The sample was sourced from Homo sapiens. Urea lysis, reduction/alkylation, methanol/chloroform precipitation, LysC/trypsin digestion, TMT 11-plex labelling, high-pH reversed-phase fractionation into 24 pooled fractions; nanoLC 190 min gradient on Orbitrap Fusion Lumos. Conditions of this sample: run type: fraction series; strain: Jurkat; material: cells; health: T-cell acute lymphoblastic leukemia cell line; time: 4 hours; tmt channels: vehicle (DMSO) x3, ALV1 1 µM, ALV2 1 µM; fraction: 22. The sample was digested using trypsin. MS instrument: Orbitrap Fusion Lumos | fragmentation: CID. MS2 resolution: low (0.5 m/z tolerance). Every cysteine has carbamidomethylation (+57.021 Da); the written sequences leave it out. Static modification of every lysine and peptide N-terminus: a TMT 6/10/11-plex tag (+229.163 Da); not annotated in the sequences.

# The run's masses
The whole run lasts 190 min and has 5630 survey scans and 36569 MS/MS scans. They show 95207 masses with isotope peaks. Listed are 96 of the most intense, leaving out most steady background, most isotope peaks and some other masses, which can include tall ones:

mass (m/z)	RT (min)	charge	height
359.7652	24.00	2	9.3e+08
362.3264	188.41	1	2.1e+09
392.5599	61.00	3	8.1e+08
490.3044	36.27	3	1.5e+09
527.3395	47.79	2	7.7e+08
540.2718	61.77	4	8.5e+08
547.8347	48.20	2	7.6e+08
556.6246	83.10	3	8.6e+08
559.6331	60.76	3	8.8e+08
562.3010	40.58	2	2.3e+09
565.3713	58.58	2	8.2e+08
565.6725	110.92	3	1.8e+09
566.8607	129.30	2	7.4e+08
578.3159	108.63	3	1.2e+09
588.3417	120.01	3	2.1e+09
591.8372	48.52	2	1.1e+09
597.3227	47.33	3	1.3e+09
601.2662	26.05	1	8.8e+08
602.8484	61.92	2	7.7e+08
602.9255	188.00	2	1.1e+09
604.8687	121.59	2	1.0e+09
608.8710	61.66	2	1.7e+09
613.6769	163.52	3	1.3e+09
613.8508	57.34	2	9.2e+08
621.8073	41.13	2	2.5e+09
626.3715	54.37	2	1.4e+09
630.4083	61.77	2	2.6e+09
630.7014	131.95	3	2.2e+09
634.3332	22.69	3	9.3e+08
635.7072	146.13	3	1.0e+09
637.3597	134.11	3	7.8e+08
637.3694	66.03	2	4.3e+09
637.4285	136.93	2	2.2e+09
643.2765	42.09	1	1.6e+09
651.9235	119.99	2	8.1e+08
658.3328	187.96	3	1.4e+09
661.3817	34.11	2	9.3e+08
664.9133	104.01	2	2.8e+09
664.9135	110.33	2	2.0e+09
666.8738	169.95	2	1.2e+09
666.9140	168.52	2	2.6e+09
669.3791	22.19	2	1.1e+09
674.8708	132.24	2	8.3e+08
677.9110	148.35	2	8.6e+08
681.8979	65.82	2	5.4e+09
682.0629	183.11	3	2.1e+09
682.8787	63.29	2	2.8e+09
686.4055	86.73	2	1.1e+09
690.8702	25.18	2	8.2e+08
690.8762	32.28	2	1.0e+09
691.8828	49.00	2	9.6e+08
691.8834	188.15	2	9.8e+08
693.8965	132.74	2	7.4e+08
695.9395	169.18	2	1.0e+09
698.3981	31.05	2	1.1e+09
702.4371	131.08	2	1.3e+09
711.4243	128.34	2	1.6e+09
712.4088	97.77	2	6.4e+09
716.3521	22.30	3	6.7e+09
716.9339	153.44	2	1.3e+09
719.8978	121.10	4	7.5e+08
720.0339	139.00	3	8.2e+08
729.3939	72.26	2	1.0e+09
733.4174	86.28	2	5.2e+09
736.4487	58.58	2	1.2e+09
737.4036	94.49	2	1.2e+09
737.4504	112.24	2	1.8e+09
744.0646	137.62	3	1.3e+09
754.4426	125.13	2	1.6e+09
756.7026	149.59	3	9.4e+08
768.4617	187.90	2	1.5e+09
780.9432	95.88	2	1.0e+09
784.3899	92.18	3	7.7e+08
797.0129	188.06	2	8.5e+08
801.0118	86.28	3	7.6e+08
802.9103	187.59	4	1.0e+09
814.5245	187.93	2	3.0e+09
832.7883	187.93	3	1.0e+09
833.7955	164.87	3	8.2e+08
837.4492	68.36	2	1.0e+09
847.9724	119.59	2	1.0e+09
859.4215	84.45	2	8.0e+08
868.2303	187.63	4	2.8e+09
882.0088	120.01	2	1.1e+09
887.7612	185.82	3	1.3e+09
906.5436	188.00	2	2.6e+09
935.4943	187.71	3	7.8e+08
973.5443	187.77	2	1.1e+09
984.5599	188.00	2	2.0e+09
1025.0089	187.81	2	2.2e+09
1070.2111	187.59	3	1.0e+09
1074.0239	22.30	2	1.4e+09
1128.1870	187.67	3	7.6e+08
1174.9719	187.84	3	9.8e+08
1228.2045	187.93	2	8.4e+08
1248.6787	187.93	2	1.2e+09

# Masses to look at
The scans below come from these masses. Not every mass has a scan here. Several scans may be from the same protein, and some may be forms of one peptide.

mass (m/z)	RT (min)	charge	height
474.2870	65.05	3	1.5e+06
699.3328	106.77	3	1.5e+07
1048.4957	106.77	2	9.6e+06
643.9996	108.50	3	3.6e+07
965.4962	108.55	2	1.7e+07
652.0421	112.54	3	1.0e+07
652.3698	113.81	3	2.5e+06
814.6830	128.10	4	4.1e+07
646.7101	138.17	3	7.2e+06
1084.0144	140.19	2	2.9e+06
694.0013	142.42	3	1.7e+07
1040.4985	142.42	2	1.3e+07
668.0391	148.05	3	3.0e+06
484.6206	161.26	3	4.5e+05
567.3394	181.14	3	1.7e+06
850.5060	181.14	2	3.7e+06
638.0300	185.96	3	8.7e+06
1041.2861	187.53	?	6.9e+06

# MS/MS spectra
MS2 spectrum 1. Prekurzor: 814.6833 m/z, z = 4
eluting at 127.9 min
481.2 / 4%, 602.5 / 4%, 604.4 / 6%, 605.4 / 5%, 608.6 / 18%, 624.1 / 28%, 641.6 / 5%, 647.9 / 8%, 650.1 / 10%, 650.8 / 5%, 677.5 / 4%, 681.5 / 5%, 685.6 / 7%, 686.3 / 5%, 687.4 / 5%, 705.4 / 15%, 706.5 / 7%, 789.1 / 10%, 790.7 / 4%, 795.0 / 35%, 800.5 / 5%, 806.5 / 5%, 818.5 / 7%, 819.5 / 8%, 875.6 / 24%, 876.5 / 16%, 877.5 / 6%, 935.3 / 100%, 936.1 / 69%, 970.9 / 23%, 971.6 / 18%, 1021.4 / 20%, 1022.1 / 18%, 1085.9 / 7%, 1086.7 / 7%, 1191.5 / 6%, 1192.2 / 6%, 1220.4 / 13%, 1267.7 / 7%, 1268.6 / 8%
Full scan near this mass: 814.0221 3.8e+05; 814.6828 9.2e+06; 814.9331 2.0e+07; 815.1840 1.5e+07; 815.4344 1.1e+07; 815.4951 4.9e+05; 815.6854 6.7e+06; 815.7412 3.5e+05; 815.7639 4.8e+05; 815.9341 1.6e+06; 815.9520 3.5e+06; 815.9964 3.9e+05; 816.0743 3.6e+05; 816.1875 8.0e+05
Labelled peaks:
604.4 → b3
608.6 → b9++
624.1 → y14+++
677.5 → a4
705.4 → b4
706.5 → b4 M+1
800.5 → b5-H2O
818.5 → b5
875.6 → b6
876.5 → b6 M+1
935.3 → y14++
970.9 → y15++
1021.4 → y16++
1085.9 → y17++
1191.5 → y19++
1192.2 → b18-H2O++
1267.7 → y11
Candidate: TLCTLGPNETAPFKPEGELHELSTR
Certainty: good
Close rivals: nothing close

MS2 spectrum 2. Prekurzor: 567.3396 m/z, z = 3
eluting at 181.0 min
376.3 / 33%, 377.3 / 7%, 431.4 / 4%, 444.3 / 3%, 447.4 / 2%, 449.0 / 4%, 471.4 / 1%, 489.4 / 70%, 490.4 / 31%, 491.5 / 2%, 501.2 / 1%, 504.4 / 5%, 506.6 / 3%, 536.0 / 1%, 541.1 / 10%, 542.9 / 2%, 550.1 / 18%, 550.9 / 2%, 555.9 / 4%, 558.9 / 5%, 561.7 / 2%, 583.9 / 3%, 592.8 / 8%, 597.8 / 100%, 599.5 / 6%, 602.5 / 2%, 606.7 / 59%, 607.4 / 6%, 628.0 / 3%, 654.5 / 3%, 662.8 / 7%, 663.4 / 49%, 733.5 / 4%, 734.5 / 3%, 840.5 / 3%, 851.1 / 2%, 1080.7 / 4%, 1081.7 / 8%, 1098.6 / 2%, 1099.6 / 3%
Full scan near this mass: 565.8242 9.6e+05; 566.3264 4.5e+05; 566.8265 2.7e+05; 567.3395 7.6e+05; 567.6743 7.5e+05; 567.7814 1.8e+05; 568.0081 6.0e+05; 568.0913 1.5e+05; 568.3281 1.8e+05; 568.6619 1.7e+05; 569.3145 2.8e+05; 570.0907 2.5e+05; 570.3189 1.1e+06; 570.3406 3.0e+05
Labelled peaks:
376.3 → y1
377.3 → y1 M+1
449.0 → b5++
489.4 → y2
490.4 → y2 M+1
541.1 → b7-H2O++
550.1 → b7++
597.8 → y8++
602.5 → y3
606.7 → b8++
733.5 → b4
1080.7 → b7-H2O
1081.7 → b7-NH3
1098.6 → b7
Candidate: IYQVYDSILK
Certainty: good
Close rivals: nothing close

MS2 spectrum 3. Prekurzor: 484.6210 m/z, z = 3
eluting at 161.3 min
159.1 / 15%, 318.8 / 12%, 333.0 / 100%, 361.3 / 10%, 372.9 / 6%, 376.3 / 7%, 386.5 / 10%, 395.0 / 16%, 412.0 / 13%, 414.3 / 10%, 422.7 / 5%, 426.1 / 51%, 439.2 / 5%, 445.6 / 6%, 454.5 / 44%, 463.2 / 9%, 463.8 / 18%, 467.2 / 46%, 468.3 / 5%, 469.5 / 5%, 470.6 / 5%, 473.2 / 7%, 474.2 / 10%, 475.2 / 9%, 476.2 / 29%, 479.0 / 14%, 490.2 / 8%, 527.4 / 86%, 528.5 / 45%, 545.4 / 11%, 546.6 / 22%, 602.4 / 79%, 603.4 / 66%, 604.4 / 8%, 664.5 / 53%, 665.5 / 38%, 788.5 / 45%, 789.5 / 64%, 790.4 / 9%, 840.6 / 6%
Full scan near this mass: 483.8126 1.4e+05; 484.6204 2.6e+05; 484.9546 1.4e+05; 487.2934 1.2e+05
Labelled peaks:
159.1 → imm(W)
333.0 → b4++
361.3 → y2
395.0 → y6++
414.3 → b2
426.1 → b5++
445.6 → b6-H2O++
454.5 → b6++
463.2 → y7++
474.2 → y3
479.0 → precursor-H2O+++
490.2 → b7++
527.4 → b3
545.4 → y4
546.6 → b8++
602.4 → y5
664.5 → b4
788.5 → y6
Candidate: ALLHWGALWR
Certainty: firm
Close rivals: nothing close

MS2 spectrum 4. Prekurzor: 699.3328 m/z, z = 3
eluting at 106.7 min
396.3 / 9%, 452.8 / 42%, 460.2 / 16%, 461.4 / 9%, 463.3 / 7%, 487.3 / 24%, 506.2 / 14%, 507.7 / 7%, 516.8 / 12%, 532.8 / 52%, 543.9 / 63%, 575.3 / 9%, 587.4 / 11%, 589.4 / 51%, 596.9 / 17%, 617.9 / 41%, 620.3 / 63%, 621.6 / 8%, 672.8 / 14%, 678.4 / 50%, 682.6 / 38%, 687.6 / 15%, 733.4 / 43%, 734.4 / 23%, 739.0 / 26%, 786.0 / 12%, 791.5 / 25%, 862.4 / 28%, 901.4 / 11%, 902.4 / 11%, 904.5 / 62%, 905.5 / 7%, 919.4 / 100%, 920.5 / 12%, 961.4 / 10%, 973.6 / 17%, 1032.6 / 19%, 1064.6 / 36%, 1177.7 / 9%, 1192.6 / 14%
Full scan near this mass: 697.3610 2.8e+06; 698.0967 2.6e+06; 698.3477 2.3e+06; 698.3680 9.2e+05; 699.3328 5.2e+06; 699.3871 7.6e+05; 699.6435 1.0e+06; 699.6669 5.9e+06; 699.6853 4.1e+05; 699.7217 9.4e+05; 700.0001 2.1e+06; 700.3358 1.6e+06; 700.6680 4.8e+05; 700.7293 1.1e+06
Labelled peaks:
396.3 → b5++
452.8 → b6++
460.2 → a2 or y8++
506.2 → y4
507.7 → y9-H2O++
516.8 → y9++
532.8 → b7++
587.4 → b3
589.4 → b8++
596.9 → y10++
617.9 → b9++
620.3 → y5
672.8 → y12-H2O++
682.6 → b10++
733.4 → y6
739.0 → b11++
791.5 → b5
862.4 → y7
901.4 → y8-H2O
904.5 → b6
905.5 → b6 M+1
919.4 → y8
920.5 → y8 M+1
961.4 → b15++
1032.6 → y9
1064.6 → b7
1177.7 → b8
1192.6 → y10
Candidate: EEVM[+15.9949]GLCIGELNDDTR
Certainty: firm
Close rivals: nothing close

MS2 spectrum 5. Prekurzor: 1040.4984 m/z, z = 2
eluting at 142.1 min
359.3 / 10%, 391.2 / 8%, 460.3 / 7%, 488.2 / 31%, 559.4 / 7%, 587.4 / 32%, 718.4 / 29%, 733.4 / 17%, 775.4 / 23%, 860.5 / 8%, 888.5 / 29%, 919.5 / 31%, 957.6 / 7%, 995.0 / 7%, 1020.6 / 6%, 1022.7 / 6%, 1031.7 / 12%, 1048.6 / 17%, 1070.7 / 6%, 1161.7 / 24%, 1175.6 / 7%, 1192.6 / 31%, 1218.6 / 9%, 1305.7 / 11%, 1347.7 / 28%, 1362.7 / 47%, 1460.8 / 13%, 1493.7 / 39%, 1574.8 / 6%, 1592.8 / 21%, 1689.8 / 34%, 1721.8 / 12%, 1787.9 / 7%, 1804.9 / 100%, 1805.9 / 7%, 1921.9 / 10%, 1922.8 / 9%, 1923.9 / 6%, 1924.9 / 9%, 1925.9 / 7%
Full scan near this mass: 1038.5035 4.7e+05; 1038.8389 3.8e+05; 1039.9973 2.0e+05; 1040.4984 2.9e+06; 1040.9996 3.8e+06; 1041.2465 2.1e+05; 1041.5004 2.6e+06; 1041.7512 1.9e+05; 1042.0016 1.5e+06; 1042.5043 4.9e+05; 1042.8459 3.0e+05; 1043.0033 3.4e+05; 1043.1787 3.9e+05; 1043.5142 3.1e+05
Relative to scan 4, this peptide measures about 15.99 Da lighter. Shared peaks include scan 4's b3, y6, y8 and y10. Moved by the same mass: that scan's b5 to 775.4, b6 to 888.5, b7 to 1048.6, b8 to 1161.7.
Labelled peaks:
359.3 → b1
391.2 → y3
488.2 → b2
559.4 → a3
587.4 → b3
718.4 → b4
733.4 → y6
775.4 → b5
860.5 → a6
888.5 → b6
919.5 → y8
1020.6 → a7
1031.7 → precursor-H2O++
1048.6 → b7
1161.7 → b8
1175.6 → y10-NH3
1192.6 → y10
1218.6 → b9
1305.7 → y11
1347.7 → b10
1362.7 → y12
1460.8 → b11
1493.7 → y13
1592.8 → y14
1689.8 → b13
1721.8 → y15
1787.9 → b14-NH3
1804.9 → b14
1805.9 → b14 M+1
Candidate: EEVMGLCIGELNDDTR
Certainty: firm
Close rivals: nothing close

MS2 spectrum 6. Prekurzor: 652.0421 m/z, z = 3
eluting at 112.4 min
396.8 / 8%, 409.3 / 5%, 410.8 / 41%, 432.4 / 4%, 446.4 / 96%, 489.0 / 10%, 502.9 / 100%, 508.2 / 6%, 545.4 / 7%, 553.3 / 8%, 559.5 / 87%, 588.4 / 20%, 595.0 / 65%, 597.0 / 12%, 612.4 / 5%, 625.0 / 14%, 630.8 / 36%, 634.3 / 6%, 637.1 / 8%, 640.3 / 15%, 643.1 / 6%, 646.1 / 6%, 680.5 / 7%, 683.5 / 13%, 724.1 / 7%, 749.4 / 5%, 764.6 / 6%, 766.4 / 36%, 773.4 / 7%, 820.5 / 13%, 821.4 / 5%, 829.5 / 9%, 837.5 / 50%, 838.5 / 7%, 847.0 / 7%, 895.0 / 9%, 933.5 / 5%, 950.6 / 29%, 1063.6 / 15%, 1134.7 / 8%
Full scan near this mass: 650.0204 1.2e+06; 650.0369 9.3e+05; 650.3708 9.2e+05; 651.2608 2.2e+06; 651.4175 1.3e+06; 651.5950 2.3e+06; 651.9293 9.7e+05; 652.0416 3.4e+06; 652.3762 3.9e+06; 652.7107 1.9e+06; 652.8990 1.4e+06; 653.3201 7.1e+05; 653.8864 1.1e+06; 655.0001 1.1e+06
Labelled peaks:
409.3 → y3
410.8 → b6++
446.4 → b7++
502.9 → b8++
508.2 → y4
559.5 → b9++
595.0 → b10++
612.4 → b4
634.3 → y6-H2O
643.1 → b11-H2O++
646.1 → precursor-H2O+++
680.5 → b12++
683.5 → b5
724.1 → b13++
749.4 → y7-NH3
764.6 → b14-H2O++
766.4 → y7
773.4 → b14++
820.5 → b6
821.4 → b6 M+1
837.5 → y8
838.5 → y8 M+1
847.0 → b15++
933.5 → y9-NH3
950.6 → y9
1063.6 → y10
1134.7 → y11
Candidate: VLLGAHALLANGSVM[+15.9949]SR
Certainty: firm
Close rivals: nothing close

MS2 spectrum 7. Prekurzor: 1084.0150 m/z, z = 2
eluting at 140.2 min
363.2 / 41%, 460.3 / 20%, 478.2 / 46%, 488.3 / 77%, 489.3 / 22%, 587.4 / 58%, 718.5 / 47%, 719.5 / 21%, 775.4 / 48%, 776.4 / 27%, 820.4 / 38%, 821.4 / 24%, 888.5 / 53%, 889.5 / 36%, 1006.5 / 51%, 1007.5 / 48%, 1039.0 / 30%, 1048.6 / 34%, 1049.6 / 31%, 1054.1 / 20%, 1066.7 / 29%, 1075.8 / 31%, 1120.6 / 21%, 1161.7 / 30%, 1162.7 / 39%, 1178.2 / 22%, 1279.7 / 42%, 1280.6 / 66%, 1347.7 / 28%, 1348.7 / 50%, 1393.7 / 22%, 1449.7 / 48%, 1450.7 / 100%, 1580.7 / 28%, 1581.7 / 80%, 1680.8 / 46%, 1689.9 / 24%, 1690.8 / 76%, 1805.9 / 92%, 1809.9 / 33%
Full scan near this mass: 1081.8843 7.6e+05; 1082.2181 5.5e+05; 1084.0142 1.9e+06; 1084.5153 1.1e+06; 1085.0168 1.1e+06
Labelled peaks:
363.2 → y3
460.3 → a2 or y4-H2O
478.2 → y4
488.3 → b2
489.3 → b2 M+1
587.4 → b3
718.5 → b4
719.5 → b4 M+1
775.4 → b5
776.4 → b5 M+1
820.4 → y7
821.4 → y7 M+1
888.5 → b6
889.5 → b6 M+1
1006.5 → y9
1048.6 → b7
1161.7 → b8
1279.7 → y11
1347.7 → b10
1449.7 → y13
1580.7 → y14
1689.9 → b13
Candidate: EEVMGLCIGELNDDTSR
Certainty: firm
Close rivals: nothing close

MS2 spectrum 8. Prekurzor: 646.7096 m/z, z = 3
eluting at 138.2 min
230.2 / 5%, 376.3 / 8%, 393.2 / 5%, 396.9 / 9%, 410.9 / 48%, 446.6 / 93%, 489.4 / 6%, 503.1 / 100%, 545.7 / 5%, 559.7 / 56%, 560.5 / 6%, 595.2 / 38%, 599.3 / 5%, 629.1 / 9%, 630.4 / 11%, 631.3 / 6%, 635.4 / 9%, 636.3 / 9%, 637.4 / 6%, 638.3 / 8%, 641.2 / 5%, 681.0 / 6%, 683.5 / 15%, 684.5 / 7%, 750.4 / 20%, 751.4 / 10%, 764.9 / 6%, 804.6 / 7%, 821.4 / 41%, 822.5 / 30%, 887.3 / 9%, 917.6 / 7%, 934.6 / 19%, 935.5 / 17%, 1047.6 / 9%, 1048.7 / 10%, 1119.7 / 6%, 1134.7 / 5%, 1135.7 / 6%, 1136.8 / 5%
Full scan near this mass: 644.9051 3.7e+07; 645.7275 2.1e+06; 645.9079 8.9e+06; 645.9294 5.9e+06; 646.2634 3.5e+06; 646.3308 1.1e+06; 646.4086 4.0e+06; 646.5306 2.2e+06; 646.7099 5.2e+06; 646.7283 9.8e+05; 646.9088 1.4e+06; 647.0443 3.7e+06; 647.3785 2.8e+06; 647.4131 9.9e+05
Compared with scan 6, the neutral mass is about 16.00 Da lighter. The peaks in common include that scan's b5, b6++, b7++, b8++ and b10++. Shifted by that mass: that scan's y3 to 393.2, y7 to 750.4, y8 to 821.4, y9 to 934.6, y10 to 1047.6.
Labelled peaks:
393.2 → y3
410.9 → b6++
446.6 → b7++
503.1 → b8++
559.7 → b9++ or y11++
595.2 → b10++
636.3 → y6
683.5 → b5
684.5 → b5 M+1
750.4 → y7
751.4 → y7 M+1
821.4 → y8
917.6 → y9-NH3
934.6 → y9
1047.6 → y10
Candidate: VLLGAHALLANGSVMSR
Certainty: firm
Close rivals: nothing close

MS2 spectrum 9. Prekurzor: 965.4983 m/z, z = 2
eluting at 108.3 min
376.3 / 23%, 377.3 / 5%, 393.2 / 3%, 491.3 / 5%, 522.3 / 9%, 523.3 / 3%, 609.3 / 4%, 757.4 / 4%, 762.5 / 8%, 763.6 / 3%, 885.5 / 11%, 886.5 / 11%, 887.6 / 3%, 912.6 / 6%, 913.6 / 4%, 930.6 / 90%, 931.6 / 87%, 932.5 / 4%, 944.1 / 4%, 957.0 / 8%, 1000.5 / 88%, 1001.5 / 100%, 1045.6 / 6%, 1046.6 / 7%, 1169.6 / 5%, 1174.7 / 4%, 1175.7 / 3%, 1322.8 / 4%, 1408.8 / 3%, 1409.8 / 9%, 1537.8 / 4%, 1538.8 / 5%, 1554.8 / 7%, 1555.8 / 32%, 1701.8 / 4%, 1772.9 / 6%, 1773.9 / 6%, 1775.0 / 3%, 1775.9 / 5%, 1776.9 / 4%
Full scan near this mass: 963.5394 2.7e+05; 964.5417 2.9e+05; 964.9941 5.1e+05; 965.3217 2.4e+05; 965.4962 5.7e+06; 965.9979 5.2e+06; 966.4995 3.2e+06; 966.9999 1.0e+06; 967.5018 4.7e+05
Labelled peaks:
376.3 → y1
377.3 → y1 M+1
393.2 → b1
491.3 → y2
522.3 → b2
609.3 → b3
762.5 → y5
763.6 → y5 M+1
885.5 → b5
912.6 → y7-H2O
930.6 → y7
1000.5 → b6
1045.6 → y8
1174.7 → y9
1175.7 → y9 M+1
1408.8 → y11
1537.8 → y12
1554.8 → b12
Candidate: YESFEDPAGTIDK
Certainty: firm
Close rivals: nothing close

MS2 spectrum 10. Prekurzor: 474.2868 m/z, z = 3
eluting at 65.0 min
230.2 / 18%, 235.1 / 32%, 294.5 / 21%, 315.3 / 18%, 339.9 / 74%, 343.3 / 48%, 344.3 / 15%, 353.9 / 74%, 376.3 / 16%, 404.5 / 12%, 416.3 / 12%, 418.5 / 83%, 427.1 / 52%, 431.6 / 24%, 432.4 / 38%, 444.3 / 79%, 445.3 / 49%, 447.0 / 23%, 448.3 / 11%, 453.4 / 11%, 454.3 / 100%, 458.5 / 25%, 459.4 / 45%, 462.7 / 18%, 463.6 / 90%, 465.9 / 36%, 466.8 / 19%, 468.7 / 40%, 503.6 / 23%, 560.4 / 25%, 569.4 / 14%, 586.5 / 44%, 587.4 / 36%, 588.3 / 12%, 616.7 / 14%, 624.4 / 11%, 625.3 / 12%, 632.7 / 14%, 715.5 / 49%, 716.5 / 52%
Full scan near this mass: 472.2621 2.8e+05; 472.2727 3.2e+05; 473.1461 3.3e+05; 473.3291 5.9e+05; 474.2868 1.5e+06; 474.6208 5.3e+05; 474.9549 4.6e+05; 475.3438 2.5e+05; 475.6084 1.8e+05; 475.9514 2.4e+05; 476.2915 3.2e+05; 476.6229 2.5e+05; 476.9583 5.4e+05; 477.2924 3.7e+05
Labelled peaks: none made
Candidate: none found

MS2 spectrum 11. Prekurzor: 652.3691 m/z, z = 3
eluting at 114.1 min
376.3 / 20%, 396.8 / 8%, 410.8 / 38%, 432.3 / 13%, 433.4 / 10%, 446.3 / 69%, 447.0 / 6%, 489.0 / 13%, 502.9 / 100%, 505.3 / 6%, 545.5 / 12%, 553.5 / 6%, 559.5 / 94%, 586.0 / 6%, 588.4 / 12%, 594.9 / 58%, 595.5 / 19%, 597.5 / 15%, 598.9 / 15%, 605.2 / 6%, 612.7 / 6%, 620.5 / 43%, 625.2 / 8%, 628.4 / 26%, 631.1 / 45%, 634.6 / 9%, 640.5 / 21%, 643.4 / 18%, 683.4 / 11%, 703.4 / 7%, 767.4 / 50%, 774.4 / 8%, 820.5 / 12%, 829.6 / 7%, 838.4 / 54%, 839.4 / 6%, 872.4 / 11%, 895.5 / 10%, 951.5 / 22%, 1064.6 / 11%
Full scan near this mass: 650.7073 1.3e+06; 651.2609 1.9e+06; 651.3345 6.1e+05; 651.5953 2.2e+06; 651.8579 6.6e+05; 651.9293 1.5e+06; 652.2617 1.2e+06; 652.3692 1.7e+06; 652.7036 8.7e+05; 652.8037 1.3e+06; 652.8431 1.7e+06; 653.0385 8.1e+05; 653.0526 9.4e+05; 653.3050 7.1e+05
Relative to scan 6, the neutral mass is about 0.98 Da heavier. Shared peaks include that scan's b5, b6, b7++, b8++, b9++ and b10++.
Labelled peaks:
410.8 → b6++ or y8-H2O++
446.3 → b7++
502.9 → b8++
505.3 → y15+++
559.5 → b9++
586.0 → b10-H2O++
594.9 → b10++
643.4 → b11-H2O++
683.4 → b5
767.4 → y7
774.4 → b14++
820.5 → b6
838.4 → y8
839.4 → y8 M+1
951.5 → y9
1064.6 → y10
Candidate: VLLGAHALLAN[+0.9840]GSVM[+15.9949]SR
Certainty: fair
Close rivals: nothing close

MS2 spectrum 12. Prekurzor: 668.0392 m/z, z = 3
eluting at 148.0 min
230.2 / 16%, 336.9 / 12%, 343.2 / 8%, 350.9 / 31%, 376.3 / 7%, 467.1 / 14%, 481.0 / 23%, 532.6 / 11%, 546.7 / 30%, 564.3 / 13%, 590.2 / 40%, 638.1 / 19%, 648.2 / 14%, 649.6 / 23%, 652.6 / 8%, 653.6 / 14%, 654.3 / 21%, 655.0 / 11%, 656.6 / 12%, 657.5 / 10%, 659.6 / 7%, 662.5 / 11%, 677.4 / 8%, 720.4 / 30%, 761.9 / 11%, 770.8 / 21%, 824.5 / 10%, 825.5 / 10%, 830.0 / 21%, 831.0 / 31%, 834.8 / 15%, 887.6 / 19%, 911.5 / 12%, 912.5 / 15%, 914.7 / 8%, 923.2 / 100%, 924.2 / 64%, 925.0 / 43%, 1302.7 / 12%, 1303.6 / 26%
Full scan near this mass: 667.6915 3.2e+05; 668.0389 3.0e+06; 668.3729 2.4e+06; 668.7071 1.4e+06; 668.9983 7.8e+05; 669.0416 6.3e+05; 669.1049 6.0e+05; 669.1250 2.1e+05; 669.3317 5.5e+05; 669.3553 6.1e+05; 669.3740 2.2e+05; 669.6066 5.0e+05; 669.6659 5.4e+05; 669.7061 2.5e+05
Labelled peaks:
343.2 → b1
350.9 → b2++
481.0 → b4++
546.7 → b5++
564.3 → y4
590.2 → b6++
654.3 → b7-H2O++
659.6 → y5-H2O
677.4 → y5
720.4 → b8++
761.9 → b9-NH3++ or b9-H2O++
770.8 → b9++
824.5 → y6
825.5 → b10-H2O++
834.8 → b10++
911.5 → y7
914.7 → b11++
1302.7 → y10
Candidate: LKPYMSFLTQCR
Certainty: firm
Close rivals: nothing close

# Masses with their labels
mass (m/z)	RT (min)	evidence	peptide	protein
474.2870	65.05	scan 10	unassigned	-
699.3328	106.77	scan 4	EEVM[+15.9949]GLCIGELNDDTR	BRCC3
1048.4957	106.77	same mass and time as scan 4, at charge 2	EEVM[+15.9949]GLCIGELNDDTR	BRCC3
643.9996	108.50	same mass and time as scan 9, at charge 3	YESFEDPAGTIDK	NBEAL2
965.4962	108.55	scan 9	YESFEDPAGTIDK	NBEAL2
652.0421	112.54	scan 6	VLLGAHALLANGSVM[+15.9949]SR	EIF2B4
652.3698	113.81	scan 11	VLLGAHALLAN[+0.9840]GSVM[+15.9949]SR (uncertain)	EIF2B4, if the peptide is right
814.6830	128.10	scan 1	TLCTLGPNETAPFKPEGELHELSTR	NBEAL2
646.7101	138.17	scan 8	VLLGAHALLANGSVMSR	EIF2B4
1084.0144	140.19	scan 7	EEVMGLCIGELNDDTSR	a variant or close relative of BRCC3
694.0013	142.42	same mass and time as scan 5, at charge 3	EEVMGLCIGELNDDTR	BRCC3
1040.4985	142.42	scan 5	EEVMGLCIGELNDDTR	BRCC3
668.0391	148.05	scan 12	LKPYMSFLTQCR	EIF2B4
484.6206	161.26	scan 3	ALLHWGALWR	NBEAL2
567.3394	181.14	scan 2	IYQVYDSILK	AP2B1
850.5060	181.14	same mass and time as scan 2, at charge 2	IYQVYDSILK	AP2B1
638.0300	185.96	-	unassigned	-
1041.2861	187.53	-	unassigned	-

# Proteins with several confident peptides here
- Scans 1, 3 and 9: 3 peptides of Neurobeachin-like protein 2 (NBEAL2, Q6ZNJ1). These scans cover residues 820-844, 1799-1808 and 2141-2153 of its 2754 residues.
- Scans 4, 5 and 7: 2 peptides of Lys-63-specific deubiquitinase BRCC36 (BRCC3, P46736) or of its close relatives.
- Scans 6, 8 and 12: 2 peptides of Translation initiation factor eIF2B subunit delta (EIF2B4, Q9UI10). These scans cover residues 256-267 and 401-417 of its 523 residues. Scan 11 may belong here too.